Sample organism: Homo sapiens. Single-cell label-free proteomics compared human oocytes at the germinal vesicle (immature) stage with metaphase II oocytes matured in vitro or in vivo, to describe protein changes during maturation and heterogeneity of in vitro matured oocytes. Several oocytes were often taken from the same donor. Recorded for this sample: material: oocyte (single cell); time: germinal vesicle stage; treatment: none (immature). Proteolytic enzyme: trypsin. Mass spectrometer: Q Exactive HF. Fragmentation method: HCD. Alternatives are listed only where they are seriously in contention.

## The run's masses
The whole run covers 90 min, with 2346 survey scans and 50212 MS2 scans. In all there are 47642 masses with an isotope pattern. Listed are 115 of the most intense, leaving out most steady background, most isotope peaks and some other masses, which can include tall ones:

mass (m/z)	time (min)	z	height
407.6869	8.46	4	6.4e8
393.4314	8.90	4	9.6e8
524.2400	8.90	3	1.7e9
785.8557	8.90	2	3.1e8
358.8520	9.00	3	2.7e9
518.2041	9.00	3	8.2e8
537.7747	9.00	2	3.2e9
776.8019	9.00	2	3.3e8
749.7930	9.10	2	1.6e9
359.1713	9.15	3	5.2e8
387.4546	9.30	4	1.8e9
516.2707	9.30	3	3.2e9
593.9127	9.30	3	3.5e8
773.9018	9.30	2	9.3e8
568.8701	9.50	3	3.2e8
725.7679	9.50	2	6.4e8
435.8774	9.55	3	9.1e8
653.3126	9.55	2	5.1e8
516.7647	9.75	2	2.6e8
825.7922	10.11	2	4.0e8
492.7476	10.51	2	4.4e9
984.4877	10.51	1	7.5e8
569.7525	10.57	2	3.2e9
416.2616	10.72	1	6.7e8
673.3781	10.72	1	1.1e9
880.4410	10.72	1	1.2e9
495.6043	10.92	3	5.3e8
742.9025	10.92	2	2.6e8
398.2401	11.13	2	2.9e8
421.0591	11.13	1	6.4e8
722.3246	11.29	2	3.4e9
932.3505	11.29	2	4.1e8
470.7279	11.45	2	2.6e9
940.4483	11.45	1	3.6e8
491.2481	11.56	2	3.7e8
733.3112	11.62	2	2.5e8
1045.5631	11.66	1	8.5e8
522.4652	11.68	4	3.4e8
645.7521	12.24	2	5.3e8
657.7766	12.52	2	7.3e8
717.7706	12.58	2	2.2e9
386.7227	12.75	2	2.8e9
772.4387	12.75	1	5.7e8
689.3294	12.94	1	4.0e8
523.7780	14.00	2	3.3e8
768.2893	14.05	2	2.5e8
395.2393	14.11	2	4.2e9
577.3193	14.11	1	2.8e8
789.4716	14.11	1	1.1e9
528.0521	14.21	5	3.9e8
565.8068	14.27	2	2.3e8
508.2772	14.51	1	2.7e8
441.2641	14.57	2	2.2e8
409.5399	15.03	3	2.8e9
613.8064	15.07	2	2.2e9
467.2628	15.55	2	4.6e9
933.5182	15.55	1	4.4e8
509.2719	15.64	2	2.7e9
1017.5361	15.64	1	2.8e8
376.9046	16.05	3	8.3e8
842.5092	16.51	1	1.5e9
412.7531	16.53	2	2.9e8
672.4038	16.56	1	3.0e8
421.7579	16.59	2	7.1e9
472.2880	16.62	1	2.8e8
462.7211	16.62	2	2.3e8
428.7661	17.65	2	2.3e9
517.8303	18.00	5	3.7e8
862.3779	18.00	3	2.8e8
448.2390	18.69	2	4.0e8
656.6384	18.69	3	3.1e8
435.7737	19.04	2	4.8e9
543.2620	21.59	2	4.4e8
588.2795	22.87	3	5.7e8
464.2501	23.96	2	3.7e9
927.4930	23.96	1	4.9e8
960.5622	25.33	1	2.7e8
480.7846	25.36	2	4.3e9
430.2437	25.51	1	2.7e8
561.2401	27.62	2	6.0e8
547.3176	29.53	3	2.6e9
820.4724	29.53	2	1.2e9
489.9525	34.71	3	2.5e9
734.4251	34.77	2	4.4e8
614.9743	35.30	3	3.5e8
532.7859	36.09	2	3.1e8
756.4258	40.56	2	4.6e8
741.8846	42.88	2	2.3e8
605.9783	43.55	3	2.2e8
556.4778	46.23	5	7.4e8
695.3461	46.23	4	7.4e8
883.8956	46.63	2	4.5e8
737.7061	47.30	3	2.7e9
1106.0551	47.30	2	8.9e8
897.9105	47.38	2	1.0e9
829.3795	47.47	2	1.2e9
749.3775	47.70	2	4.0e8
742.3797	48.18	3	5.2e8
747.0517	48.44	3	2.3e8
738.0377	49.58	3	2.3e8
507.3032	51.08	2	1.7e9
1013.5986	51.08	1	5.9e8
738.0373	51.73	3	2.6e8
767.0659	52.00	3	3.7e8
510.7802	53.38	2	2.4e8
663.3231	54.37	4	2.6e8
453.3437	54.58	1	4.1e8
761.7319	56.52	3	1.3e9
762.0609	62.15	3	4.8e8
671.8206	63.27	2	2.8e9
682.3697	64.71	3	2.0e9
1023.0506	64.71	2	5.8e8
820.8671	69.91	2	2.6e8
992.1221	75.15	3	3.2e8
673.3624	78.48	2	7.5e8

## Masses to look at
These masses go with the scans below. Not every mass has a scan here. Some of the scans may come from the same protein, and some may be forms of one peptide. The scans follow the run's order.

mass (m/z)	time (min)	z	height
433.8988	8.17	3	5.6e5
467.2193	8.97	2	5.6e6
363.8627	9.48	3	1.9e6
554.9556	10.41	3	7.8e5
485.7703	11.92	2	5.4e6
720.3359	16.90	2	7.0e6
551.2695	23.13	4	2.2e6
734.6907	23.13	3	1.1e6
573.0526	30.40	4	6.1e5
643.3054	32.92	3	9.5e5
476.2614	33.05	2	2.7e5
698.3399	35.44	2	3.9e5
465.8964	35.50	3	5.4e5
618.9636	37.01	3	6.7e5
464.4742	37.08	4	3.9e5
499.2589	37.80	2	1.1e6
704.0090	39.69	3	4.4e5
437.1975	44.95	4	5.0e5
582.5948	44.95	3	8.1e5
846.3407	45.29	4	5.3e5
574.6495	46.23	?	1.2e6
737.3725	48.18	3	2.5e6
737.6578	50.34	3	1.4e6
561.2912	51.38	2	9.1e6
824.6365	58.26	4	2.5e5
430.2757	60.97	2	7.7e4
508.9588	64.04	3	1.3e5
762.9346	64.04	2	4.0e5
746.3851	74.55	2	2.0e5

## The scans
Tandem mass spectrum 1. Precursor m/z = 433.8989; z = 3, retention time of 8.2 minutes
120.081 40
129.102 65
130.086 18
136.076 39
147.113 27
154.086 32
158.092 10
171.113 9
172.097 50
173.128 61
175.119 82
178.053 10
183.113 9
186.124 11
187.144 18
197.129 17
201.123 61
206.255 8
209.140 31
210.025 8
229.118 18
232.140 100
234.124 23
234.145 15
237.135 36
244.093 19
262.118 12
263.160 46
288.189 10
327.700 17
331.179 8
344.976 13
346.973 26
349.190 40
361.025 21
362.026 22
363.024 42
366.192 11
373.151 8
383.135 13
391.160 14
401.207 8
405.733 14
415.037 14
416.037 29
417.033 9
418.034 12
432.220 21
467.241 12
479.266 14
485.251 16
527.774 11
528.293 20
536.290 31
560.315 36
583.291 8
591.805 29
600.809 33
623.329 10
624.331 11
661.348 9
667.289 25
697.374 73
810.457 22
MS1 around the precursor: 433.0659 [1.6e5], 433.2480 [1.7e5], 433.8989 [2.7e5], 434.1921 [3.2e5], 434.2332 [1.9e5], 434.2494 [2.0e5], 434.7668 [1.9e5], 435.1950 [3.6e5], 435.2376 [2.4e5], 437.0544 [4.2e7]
Call: VENFIHKQER - 99%
Assigned peaks:
175.119	y1
697.374	y5
201.123	a2
349.190	y5++
120.081	imm F
560.315	y4
600.809	y9++
536.290	y8++
591.805	y9-H2O++
810.457	y6
432.220	y3
229.118	b2
479.266	y7++
405.733	y6++
391.160	internal-ENF
527.774	y8-NH3++
158.092	y1-NH3
373.151	internal-ENF-H2O

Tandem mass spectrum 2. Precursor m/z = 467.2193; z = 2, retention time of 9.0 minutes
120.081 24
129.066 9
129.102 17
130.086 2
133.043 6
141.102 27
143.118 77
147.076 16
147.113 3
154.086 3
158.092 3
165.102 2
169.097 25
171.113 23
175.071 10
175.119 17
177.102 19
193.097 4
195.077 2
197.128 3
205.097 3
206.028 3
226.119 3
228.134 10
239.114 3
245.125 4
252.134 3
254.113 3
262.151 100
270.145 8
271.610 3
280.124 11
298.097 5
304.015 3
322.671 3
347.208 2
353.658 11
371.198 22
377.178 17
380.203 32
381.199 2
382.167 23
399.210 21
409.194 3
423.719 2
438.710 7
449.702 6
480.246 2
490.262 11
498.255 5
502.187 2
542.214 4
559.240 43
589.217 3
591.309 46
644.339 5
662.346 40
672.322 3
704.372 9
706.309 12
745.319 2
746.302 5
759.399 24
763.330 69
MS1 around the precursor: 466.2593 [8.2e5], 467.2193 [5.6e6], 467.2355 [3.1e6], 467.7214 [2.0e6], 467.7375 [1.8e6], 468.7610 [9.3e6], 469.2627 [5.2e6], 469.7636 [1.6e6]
Call: GLGFC[+57.0215]HSR - 90%
Assigned peaks:
262.151	y2
143.118	a2
763.330	y6
559.240	y4
120.081	imm F
382.167	y6++
171.113	b2
399.210	y3
177.102	internal-GF-CO
175.119	y1
706.309	y5
280.124	y4++
353.658	y5++
228.134	b3
438.710	y7++
133.043	imm C(cam)
746.302	y6-NH3
298.097	internal-C[+57.0215]H
542.214	y4-NH3
245.125	y2-NH3
158.092	y1-NH3
205.097	internal-GF
271.610	y4-NH3++
502.187	internal-GFC[+57.0215]H
745.319	y6-H2O
381.199	y3-H2O

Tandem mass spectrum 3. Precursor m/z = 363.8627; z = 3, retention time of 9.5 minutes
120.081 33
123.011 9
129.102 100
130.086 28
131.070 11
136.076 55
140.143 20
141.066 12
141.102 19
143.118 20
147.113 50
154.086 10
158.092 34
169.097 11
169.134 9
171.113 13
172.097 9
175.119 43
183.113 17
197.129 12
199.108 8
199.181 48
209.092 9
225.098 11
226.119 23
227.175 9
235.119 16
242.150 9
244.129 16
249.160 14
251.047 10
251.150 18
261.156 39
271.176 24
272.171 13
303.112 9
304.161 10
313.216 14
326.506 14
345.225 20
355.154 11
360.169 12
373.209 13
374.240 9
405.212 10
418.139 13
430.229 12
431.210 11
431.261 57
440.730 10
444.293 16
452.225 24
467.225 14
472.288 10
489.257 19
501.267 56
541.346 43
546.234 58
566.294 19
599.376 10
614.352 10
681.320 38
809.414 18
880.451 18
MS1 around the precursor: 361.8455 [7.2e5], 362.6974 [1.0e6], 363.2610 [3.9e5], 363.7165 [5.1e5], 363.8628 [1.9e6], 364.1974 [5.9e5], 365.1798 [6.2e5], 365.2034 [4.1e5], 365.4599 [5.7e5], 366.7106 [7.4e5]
Call: KC[+57.0215]AADLGLNK - 99%
Assigned peaks:
129.102	y1-H2O
546.234	b5
431.261	y4
147.113	y1
261.156	y2
130.086	y1-NH3
244.129	y2-NH3
418.139	internal-C[+57.0215]AAD
360.169	b3
431.210	b4
303.112	internal-C[+57.0215]AA
374.240	y3

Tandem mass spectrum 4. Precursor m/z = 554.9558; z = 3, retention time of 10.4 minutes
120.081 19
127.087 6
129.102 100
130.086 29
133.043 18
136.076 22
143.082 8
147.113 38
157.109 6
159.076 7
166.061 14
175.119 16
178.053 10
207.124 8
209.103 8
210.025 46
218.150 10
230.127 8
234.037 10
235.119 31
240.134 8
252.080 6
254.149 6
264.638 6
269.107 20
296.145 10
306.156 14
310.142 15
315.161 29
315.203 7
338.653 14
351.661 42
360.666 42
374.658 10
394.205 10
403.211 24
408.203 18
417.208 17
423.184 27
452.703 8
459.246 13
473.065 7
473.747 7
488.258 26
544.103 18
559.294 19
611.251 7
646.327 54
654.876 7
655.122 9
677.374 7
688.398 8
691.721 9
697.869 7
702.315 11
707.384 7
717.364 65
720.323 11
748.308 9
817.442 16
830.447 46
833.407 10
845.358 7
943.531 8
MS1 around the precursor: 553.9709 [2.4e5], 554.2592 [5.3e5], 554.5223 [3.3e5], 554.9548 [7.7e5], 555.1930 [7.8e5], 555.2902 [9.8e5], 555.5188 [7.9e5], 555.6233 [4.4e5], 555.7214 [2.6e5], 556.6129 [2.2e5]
Call: HALHC[+57.0215]TILASAGQQR - 99%
Assigned peaks:
717.364	y7
646.327	y6
830.447	y8
351.661	b6-H2O++
360.666	b6++
488.258	y4
559.294	y5
133.043	imm C(cam)
408.203	b7-H2O++
417.208	b7++
175.119	y1
310.142	b5++
459.246	b4
720.323	b6
702.315	b6-H2O
833.407	b7
230.127	b4++
943.531	y9
209.103	b2
473.747	b8++
157.109	y1-H2O

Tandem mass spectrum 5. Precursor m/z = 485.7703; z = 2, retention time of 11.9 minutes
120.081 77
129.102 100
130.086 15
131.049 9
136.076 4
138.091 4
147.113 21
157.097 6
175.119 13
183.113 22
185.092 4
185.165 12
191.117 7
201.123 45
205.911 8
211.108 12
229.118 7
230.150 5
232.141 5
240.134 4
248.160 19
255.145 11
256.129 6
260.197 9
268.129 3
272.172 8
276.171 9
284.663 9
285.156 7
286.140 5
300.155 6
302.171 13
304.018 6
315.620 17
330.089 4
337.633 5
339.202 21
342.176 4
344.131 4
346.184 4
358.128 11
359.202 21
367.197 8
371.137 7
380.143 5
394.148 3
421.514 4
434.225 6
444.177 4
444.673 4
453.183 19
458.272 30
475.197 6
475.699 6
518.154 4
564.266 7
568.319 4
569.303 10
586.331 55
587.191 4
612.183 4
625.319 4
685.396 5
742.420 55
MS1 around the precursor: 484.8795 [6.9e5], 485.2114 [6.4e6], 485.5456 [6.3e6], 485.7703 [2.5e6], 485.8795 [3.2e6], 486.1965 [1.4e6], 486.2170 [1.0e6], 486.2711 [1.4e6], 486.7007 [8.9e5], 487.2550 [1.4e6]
Call: EVGVQVSPR - 99%
Assigned peaks:
586.331	y5
742.420	y7
201.123	a2
458.272	y4
359.202	y3
175.119	y1
211.108	b2-H2O
255.145	y2-NH3
569.303	y5-NH3
284.663	y5-H2O++
272.172	y2
367.197	b4-H2O
229.118	b2
285.156	y5-NH3++
685.396	y6
286.140	b3
568.319	y5-H2O
342.176	y3-NH3
268.129	b3-H2O

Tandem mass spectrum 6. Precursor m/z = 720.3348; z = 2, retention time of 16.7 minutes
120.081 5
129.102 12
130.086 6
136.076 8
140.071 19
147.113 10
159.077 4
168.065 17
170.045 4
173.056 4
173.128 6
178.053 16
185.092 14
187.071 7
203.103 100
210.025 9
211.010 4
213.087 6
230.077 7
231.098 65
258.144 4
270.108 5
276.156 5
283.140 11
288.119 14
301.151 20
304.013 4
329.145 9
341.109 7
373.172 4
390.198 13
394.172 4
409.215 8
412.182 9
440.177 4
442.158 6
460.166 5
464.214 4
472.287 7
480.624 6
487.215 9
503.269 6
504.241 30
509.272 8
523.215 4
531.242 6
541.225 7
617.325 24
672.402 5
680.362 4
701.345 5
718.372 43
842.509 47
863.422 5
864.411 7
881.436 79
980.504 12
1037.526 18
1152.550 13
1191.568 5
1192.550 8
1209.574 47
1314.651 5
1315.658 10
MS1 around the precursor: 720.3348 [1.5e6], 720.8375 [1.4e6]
Call: TEGDGVYTLNNEK - 99%
Assigned peaks:
203.103	a2
881.436	y7
231.098	b2
1209.574	y11
718.372	y6
504.241	y4
617.325	y5
1037.526	y9
288.119	b3
1152.550	y10
390.198	y3
980.504	y8
129.102	y1-H2O
147.113	y1
487.215	y4-NH3
329.145	internal-GDGV
136.076	imm Y
1192.550	y11-NH3
864.411	y7-NH3
187.071	internal-EG
230.077	internal-GDG
541.225	b6-H2O
130.086	y1-NH3
213.087	b2-H2O
442.158	b5-H2O
270.108	b3-H2O
1191.568	y11-H2O
276.156	y2
460.166	b5
863.422	y7-H2O
701.345	y6-NH3
258.144	y2-H2O
159.077	internal-EG-CO
373.172	y3-NH3
173.056	internal-GD

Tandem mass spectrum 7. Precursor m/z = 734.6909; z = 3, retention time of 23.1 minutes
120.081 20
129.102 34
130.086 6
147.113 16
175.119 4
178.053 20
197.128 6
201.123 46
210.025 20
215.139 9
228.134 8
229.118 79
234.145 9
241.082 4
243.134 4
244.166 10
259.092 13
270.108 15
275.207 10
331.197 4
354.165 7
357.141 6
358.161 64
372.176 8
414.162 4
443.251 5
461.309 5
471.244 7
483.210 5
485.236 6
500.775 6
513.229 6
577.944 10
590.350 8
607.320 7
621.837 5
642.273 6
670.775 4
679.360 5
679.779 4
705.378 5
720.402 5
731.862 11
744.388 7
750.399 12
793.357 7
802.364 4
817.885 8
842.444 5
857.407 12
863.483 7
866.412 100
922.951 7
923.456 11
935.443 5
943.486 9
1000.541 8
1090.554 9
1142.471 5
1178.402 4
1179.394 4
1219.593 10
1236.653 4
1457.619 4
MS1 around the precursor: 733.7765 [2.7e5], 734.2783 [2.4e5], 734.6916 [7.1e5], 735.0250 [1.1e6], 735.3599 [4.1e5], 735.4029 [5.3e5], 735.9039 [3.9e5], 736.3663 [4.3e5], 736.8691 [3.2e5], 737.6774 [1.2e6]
Call: VEELPGDSGVEFTHDESVKK - 99%
Assigned peaks:
866.412	y16++
229.118	b2
358.161	b3
201.123	a2
129.102	y1-H2O
120.081	imm F
147.113	y1
270.108	internal-PGD
259.092	internal-EE
857.407	y16-H2O++
923.456	y17++ 13C
731.862	y13++
275.207	y2
1219.593	y10
1090.554	y9
215.139	internal-EL-CO
943.486	y8
817.885	y15++
590.350	y5
372.176	internal-EEL
922.951	y17++
354.165	internal-EEL-H2O
471.244	b4
130.086	y1-NH3
357.141	internal-PGDS
513.229	internal-PGDSGV
705.378	y6
461.309	y4
443.251	a4
414.162	internal-PGDSG
243.134	internal-EL
241.082	internal-EE-H2O

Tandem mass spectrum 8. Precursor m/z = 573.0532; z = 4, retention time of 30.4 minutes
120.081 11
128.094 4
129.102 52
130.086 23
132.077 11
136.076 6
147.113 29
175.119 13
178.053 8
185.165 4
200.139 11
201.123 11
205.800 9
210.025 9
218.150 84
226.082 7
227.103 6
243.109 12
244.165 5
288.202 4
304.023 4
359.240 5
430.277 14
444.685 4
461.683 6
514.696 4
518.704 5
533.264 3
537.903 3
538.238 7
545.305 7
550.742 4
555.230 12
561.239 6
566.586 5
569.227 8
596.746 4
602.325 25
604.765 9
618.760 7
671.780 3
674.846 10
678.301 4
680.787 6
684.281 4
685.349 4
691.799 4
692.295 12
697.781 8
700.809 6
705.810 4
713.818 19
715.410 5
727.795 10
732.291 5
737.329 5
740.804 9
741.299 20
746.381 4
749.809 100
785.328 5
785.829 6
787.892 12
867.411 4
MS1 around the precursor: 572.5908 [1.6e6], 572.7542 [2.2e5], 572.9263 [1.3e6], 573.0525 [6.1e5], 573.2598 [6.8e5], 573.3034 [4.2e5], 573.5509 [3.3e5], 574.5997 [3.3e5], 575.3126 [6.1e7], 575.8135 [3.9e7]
Call: KTPEASAIGLHQDPELGDAALR - 90%
Assigned peaks:
602.325	y6
430.277	y4
175.119	y1
787.892	b15++
674.846	b13++
545.305	y5
359.240	y3
715.410	y7
685.349	b7
746.381	y14++
288.202	y2

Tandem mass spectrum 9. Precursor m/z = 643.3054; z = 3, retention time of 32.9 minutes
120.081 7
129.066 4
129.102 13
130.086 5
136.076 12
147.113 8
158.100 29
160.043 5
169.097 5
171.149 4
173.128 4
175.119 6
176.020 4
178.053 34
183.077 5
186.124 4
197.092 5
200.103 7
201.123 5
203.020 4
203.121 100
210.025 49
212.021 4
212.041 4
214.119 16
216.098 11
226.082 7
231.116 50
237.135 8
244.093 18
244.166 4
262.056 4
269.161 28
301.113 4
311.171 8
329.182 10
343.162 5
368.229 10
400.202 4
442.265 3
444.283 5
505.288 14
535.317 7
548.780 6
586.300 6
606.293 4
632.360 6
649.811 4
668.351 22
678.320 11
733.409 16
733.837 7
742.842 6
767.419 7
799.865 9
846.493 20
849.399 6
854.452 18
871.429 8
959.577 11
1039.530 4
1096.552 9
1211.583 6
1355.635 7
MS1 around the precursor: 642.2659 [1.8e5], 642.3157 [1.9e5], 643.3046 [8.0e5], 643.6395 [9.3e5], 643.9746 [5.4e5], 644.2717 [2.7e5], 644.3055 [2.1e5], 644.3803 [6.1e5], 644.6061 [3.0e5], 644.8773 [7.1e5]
Call: MVVNEGSDGGQSVYHVHL - 99%
Assigned peaks:
203.121	a2
231.116	b2
269.161	y2
668.351	y5
244.093	internal-NE
854.452	y7
214.119	internal-VN
505.288	y4
136.076	imm Y
216.098	internal-QS
678.320	y13++
368.229	y3
1096.552	y10
799.865	y15++
237.135	internal-HV
733.837	y14-H2O++
226.082	internal-NE-H2O
1355.635	y13
767.419	y6
849.399	y16++
548.780	y10++
742.842	y14++
1211.583	y11
343.162	internal-VNE
186.124	internal-VN-CO
649.811	y12++
606.293	y11++
301.113	internal-NEG
1039.530	y9

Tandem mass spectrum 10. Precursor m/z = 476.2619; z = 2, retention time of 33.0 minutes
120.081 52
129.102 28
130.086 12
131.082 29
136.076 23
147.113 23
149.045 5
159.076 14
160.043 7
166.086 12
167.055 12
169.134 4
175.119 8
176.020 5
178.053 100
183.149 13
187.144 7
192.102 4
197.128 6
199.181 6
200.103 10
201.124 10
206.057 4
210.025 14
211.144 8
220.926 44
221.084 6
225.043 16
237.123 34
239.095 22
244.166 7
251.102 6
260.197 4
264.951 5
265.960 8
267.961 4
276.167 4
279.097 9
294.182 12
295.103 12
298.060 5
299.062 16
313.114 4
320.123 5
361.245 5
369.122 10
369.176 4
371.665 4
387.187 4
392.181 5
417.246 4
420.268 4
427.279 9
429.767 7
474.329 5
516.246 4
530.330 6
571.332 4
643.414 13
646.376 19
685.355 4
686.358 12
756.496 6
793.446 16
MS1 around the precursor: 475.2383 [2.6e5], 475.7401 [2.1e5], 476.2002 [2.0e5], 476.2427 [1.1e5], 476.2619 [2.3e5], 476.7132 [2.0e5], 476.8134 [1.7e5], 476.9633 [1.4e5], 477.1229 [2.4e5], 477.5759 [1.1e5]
Call: SAFGDLTIK - 99%
Assigned peaks:
120.081	imm F
131.082	a2
129.102	y1-H2O
147.113	y1
646.376	y6
793.446	y7
159.076	b2
130.086	y1-NH3
474.329	y4
320.123	internal-FGD
361.245	y3
260.197	y2
387.187	internal-GDLT

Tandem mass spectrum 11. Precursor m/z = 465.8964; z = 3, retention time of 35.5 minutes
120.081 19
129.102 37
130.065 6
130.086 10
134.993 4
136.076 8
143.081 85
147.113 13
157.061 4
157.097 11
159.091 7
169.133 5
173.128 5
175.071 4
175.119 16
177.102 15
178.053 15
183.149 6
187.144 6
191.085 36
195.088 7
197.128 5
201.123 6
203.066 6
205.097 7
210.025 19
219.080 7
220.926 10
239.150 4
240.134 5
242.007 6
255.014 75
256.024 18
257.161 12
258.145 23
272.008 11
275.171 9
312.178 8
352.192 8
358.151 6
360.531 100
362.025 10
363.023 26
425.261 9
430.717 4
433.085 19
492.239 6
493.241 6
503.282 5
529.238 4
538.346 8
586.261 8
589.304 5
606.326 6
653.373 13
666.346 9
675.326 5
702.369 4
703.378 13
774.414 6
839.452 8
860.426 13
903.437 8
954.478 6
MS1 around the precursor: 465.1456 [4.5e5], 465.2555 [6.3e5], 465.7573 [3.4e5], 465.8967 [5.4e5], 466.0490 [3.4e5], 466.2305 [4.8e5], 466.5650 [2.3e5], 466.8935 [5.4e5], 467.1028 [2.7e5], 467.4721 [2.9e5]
Call: SMGFIGHYLDQK - 99%
Assigned peaks:
129.102	y1-H2O
191.085	a2
258.145	y2-NH3
120.081	imm F
147.113	y1
860.426	y7
257.161	y2-H2O
130.086	y1-NH3
275.171	y2
666.346	y5
136.076	imm Y
219.080	b2
503.282	y4
589.304	y10++
430.717	y7++

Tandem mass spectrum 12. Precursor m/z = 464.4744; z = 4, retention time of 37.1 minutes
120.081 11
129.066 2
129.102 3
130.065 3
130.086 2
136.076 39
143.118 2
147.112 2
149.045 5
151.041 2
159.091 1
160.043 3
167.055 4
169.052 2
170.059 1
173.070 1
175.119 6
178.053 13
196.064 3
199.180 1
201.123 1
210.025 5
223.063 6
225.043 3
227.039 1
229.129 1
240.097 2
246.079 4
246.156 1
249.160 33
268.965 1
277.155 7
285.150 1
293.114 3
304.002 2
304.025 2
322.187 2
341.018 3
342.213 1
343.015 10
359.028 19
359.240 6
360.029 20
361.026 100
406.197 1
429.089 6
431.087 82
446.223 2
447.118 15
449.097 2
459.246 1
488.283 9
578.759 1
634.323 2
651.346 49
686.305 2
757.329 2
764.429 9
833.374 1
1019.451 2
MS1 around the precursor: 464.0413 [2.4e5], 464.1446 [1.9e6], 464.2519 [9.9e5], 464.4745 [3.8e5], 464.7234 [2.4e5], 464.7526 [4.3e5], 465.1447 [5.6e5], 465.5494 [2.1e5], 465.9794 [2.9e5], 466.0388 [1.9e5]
Call: EQLLSGAHWMDQHFR - 90%
Assigned peaks:
120.081	imm F
175.119	y1
686.305	y11++
240.097	b2-H2O
1019.451	y7
322.187	y2
578.759	y8++
833.374	y6
459.246	y3
159.091	imm W

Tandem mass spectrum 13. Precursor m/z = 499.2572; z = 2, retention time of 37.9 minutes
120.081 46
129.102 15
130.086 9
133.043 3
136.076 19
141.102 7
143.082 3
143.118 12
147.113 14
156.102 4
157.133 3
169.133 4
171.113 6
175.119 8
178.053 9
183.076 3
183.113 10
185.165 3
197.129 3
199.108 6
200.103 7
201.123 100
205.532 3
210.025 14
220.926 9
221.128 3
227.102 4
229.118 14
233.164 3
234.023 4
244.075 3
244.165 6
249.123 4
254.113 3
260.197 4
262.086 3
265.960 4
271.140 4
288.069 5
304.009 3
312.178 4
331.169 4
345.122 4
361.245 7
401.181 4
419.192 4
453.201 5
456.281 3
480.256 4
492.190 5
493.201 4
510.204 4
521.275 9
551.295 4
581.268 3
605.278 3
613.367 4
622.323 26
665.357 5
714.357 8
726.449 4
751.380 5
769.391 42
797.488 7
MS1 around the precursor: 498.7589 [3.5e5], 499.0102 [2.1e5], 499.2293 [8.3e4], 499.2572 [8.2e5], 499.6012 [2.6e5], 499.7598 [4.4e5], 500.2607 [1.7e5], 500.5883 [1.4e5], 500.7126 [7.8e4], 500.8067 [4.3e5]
Call: DLFTC[+57.0215]TIK - 99%
Assigned peaks:
201.123	a2
120.081	imm F
769.391	y6
622.323	y5
129.102	y1-H2O
229.118	b2
147.113	y1
130.086	y1-NH3
521.275	y4
361.245	y3
751.380	y6-H2O
510.204	internal-FTC[+57.0215]T
260.197	y2
249.123	internal-FT
262.086	internal-TC[+57.0215]
221.128	internal-FT-CO
133.043	imm C(cam)
244.075	internal-TC[+57.0215]-H2O

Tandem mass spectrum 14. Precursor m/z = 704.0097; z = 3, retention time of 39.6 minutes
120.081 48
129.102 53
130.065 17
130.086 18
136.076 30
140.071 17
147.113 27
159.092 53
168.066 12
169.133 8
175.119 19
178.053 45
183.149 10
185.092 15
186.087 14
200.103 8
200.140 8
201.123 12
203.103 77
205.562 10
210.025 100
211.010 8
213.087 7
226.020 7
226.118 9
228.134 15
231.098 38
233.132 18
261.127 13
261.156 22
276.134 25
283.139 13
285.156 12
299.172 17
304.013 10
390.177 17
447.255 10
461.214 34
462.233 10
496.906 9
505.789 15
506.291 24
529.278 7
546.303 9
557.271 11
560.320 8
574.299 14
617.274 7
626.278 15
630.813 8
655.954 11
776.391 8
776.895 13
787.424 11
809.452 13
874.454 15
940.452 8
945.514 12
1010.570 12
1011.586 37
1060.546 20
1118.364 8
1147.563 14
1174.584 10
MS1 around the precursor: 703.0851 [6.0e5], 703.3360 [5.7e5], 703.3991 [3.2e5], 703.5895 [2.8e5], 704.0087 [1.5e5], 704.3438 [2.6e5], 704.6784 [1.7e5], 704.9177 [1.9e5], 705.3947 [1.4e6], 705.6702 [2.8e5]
Against scan 6, this peptide measures about 670.35 Da heavier. The peaks in common include scan 6's b2 and y1. Shifted by that mass: scan 6's y3 to 1060.546 (y8 here), y4 to 1174.584 (y9 here).
Call: TEGDGVYTLNN[+0.9840]EKQWINK - 85%
Assigned peaks:
203.103	a2
129.102	y1-H2O
159.092	imm W
231.098	b2
136.076	imm Y
147.113	y1
261.156	y2
1060.546	y8
130.086	y1-NH3
776.895	y12++ 13C
945.514	y7
1174.584	y9
776.391	y12++
560.320	y4
213.087	b2-H2O

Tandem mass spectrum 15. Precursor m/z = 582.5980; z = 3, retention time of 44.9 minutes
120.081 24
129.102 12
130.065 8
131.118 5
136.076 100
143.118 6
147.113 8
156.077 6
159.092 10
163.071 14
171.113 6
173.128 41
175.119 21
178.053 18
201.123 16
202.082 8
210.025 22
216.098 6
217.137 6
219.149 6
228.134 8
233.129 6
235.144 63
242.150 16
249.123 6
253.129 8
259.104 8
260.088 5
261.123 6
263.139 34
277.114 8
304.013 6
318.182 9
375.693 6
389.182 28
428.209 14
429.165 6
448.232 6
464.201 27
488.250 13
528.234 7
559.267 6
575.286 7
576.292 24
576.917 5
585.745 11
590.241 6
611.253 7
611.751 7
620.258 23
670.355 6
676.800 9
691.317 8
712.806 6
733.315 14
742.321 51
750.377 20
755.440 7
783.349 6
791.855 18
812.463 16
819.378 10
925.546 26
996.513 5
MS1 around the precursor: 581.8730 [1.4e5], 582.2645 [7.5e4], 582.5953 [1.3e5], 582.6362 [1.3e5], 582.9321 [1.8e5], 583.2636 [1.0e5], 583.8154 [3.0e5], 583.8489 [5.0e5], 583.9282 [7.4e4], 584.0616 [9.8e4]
Call: YVMLPVADQDQC[+57.0215]IR with a potassium ion in place of a proton (+37.956 Da); the site is not settled - 90%
Assigned peaks:
136.076	imm Y
235.144	a2
742.321	y12++
263.139	b2
576.292	y4
620.258	y10++
175.119	y1
791.855	y13++
733.315	y12-H2O++
819.378	y6
676.800	y11++
691.317	y5
611.751	y10-NH3++
611.253	y10-H2O++
559.267	y4-NH3
143.118	internal-VA-CO
171.113	internal-VA
783.349	y13-NH3++
448.232	y3
576.917	precursor-NH3+++

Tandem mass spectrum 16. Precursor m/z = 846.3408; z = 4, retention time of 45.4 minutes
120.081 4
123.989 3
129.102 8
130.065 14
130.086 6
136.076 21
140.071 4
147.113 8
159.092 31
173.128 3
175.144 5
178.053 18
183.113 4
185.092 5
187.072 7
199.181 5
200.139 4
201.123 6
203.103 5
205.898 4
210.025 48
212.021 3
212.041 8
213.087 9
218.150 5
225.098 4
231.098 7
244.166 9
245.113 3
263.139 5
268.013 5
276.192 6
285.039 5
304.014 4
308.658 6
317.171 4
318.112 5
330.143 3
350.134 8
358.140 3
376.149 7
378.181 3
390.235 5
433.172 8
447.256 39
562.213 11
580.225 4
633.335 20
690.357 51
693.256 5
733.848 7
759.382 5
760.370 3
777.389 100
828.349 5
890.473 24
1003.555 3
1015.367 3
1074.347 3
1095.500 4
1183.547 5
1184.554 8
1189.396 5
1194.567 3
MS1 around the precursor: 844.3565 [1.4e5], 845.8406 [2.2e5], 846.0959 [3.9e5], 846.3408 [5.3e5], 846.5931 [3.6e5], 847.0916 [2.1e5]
Call: no confident match

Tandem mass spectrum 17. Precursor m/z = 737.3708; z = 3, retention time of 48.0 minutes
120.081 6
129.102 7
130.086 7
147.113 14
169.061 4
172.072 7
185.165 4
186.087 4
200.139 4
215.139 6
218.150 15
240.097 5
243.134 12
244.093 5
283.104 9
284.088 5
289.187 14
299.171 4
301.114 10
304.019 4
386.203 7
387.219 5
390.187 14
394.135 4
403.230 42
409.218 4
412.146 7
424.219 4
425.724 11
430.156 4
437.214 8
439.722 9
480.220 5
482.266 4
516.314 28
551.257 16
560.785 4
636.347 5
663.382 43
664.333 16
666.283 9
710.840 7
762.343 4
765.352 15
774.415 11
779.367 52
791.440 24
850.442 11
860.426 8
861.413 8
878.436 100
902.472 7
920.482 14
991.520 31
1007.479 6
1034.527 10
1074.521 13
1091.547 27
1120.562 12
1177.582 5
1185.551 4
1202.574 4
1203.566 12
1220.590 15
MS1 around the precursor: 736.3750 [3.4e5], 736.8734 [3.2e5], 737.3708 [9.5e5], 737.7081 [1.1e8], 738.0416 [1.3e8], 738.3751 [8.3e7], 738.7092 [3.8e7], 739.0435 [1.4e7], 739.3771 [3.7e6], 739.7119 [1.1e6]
Call: DVLGHGAEGTIVYRGMFDNR as its M+3 isotope - 25%; or ENVHLEKM[+15.9949]HNGAFRGATGPK as its M+1 isotope - 10%
Assigned peaks under the best match:
779.367	b8
551.257	y4
390.187	b8++
120.081	imm F

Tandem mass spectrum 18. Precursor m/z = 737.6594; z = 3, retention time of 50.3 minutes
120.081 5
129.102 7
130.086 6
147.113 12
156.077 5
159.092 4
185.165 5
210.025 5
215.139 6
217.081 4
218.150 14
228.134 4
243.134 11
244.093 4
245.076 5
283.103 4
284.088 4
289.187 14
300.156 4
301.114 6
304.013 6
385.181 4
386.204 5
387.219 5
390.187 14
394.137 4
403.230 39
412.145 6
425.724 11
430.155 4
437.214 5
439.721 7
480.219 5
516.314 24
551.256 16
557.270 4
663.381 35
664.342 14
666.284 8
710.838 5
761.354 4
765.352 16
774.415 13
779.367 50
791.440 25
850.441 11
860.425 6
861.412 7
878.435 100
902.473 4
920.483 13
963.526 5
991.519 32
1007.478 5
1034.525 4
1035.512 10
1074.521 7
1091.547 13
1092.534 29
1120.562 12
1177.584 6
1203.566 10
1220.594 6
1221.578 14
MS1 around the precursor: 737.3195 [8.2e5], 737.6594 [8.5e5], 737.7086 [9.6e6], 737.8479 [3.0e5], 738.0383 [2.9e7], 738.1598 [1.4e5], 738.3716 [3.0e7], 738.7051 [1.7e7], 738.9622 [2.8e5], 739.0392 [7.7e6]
Call: ADDAGLETPLC[+57.0215]SEQFGSGEAR as its M+1 isotope - 50%; or ADDAGLETPLC[+57.0215]SEQ[+0.9840]FGSGEAR - 5%
Assigned peaks under the best match:
412.145	b5-H2O
120.081	imm F
430.155	b5
284.088	b3-H2O

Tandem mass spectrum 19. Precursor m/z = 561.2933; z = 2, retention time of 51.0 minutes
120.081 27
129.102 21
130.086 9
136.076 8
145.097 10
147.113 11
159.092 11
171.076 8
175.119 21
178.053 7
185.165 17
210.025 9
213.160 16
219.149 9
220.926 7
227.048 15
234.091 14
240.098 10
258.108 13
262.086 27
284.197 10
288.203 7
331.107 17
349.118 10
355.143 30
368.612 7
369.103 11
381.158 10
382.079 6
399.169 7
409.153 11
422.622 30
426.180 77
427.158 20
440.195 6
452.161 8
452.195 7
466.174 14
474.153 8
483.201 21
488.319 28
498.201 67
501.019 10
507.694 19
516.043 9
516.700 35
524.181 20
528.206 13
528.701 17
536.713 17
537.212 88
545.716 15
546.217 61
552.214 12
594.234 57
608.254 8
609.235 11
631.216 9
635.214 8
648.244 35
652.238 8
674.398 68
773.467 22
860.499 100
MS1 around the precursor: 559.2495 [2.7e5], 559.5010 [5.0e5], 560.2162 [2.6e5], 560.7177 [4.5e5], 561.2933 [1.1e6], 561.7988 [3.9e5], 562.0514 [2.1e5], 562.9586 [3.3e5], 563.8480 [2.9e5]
Call: TC[+57.0215]SVWSLLR - 99%
Assigned peaks:
860.499	y7
674.398	y5
488.319	y4
262.086	b2
773.467	y6
175.119	y1
331.107	b3-H2O
234.091	a2
159.092	imm W
349.118	b3
288.203	y2

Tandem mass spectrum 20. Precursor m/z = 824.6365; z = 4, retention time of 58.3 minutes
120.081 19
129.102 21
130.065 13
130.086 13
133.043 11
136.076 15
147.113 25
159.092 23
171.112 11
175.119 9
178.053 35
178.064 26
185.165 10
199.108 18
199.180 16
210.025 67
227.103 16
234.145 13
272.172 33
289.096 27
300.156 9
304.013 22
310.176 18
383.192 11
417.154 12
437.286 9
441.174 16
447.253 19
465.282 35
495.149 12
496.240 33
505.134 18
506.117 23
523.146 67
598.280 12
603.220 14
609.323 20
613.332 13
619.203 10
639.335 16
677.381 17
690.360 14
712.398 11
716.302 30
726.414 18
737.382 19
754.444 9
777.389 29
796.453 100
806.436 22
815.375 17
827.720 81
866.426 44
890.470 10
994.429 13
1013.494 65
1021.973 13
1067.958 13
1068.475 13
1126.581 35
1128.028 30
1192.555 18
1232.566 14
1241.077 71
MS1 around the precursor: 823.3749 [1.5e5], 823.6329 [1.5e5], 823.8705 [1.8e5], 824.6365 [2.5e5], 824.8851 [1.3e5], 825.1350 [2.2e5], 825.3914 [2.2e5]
Call: C[+57.0215]QQEGLVPEGGVEEERDHWQQFYFLSK - 90%
Assigned peaks:
827.720	y20+++
1241.077	y20++
716.302	b6
1128.028	y18++
289.096	b2
147.113	y1
159.092	imm W
129.102	y1-H2O
120.081	imm F
1192.555	y19++
815.375	b7
136.076	imm Y
1232.566	y20-NH3++
603.220	b5
130.086	y1-NH3
234.145	y2
417.154	b3
133.043	a1
383.192	internal-VPEG
300.156	internal-EGL

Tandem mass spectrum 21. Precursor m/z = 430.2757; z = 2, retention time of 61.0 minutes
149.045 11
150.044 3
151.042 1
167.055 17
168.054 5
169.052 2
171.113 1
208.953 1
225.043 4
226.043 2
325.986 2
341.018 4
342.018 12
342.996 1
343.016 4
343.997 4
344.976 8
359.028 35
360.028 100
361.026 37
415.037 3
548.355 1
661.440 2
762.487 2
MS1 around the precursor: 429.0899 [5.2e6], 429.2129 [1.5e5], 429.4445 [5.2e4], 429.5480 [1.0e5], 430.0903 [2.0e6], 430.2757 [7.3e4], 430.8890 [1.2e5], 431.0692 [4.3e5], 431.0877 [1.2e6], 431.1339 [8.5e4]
Call: PTLLLFR - 75%
Assigned peaks:
762.487	y6
661.440	y5
171.113	a2
548.355	y4

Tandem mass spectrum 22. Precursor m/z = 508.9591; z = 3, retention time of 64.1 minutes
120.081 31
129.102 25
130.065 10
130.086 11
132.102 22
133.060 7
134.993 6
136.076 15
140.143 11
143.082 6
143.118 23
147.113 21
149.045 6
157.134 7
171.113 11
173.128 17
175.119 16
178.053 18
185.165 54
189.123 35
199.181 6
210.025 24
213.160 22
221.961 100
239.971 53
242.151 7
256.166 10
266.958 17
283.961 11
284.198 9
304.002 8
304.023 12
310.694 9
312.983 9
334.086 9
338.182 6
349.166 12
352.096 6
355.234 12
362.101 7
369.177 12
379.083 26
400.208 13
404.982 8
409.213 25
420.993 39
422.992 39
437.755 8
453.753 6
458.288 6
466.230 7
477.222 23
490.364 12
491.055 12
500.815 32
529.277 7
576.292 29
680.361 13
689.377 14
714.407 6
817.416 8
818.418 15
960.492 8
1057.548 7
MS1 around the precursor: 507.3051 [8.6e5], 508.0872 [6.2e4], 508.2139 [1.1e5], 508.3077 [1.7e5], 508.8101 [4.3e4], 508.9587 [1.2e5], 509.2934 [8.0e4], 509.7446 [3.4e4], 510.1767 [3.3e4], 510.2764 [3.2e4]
Call: VLAALPAAELVQACR - 99%
Assigned peaks:
185.165	a2
576.292	y5
477.222	y4
213.160	b2
175.119	y1
818.418	y7
689.377	y6
349.166	y3
355.234	b4
369.177	internal-PAAE
256.166	internal-LAA
284.198	b3
960.492	y9
1057.548	y10
529.277	y10++

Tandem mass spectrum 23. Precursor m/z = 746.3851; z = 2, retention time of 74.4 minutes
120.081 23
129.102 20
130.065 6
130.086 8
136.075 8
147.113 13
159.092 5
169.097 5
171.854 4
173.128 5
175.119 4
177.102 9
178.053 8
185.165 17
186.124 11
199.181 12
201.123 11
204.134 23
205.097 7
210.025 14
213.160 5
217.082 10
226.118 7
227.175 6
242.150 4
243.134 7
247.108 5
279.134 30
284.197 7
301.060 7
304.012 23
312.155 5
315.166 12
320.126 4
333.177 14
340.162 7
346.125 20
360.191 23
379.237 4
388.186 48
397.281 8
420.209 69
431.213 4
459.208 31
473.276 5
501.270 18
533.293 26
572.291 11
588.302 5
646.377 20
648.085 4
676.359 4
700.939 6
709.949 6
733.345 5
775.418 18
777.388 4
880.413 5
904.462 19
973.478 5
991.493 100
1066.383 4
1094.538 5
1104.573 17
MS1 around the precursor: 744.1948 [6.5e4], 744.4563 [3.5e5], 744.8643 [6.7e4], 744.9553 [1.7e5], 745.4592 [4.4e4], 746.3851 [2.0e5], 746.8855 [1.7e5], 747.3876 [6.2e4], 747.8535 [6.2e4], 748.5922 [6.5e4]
Call: [-17.0265]-QYIISEELISEGK - 99%
Assigned peaks:
991.493	y9
420.209	y4
388.186	b3
459.208	internal-ISEE
533.293	y5
204.134	y2
360.191	a3
129.102	y1-H2O
646.377	y6
346.125	internal-SEE
904.462	y8
775.418	y7
501.270	b4
1104.573	y10
333.177	y3
147.113	y1
199.181	internal-II-CO
315.166	y3-H2O
186.124	y2-H2O
201.123	internal-IS
217.082	internal-SE
136.075	imm Y
130.086	y1-NH3
243.134	internal-EL
227.175	internal-II
173.128	internal-IS-CO
588.302	b5
973.478	y9-H2O
473.276	a4
247.108	a2

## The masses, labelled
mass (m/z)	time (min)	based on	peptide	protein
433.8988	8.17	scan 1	VENFIHKQER	PITPNA
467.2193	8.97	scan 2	GLGFC[+57.0215]HSR	CDK5
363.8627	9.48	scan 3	KC[+57.0215]AADLGLNK	HINT1
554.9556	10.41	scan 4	HALHC[+57.0215]TILASAGQQR	COPS4
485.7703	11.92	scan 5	EVGVQVSPR	ZAR1L
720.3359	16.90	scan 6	TEGDGVYTLNNEK	HP
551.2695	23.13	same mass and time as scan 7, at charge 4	VEELPGDSGVEFTHDESVKK	FBXO2
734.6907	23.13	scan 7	VEELPGDSGVEFTHDESVKK	FBXO2
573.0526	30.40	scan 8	KTPEASAIGLHQDPELGDAALR	MTMR3
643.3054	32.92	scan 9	MVVNEGSDGGQSVYHVHL	HINT1
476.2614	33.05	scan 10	SAFGDLTIK	MVB12A
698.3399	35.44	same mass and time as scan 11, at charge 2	SMGFIGHYLDQK	ACLY
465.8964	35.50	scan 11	SMGFIGHYLDQK	ACLY
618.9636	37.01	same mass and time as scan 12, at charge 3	EQLLSGAHWMDQHFR	GPI
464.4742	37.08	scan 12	EQLLSGAHWMDQHFR	GPI
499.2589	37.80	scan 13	DLFTC[+57.0215]TIK	CAND1
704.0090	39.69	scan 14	TEGDGVYTLNN[+0.9840]EKQWINK	HP
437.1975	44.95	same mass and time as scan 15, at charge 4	YVMLPVADQDQC[+57.0215]IR plus a potassium ion in place of a proton (+37.956 Da), site not determined	HP
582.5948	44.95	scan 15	YVMLPVADQDQC[+57.0215]IR, carrying a potassium ion in place of a proton (+37.956 Da) at an undetermined site	HP
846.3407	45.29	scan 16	no label	-
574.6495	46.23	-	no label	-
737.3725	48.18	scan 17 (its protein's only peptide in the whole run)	DVLGHGAEGTIVYRGMFDNR as its M+3 isotope (only a guess)	ERN1, if the peptide is right (rests on one peptide)
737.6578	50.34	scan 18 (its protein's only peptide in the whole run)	ADDAGLETPLC[+57.0215]SEQFGSGEAR as its M+1 isotope (only a guess)	RUSF1, if the peptide is right (rests on one peptide)
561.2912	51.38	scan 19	TC[+57.0215]SVWSLLR	MTMR3
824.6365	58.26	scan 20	C[+57.0215]QQEGLVPEGGVEEERDHWQQFYFLSK	FBXO2
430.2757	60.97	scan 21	PTLLLFR (uncertain)	TXNDC5, if the peptide is right
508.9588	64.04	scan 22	VLAALPAAELVQACR	FBXO2
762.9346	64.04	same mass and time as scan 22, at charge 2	VLAALPAAELVQACR	FBXO2
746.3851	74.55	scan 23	[-17.0265]-QYIISEELISEGK	NUDT5

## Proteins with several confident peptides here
- Scans 3 and 9: 2 peptides of Adenosine 5'-monophosphoramidase HINT1 (HINT1, P49773). These scans cover residues 83-92 and 96-113 of its 126 residues.
- Scans 6, 14 and 15: 3 peptides of Haptoglobin (HP, P00738). These scans cover residues 119-136 and 298-311 of its 406 residues.
- Scans 7, 20 and 22: 3 peptides of F-box only protein 2 (FBXO2, Q9UK22). These scans cover residues 58-72, 92-118 and 148-167 of its 296 residues.
- Scans 8 and 19: 2 peptides of Phosphatidylinositol-3,5-bisphosphate 3-phosphatase MTMR3 (MTMR3, Q13615). These scans cover residues 533-541 and 730-751 of its 1198 residues.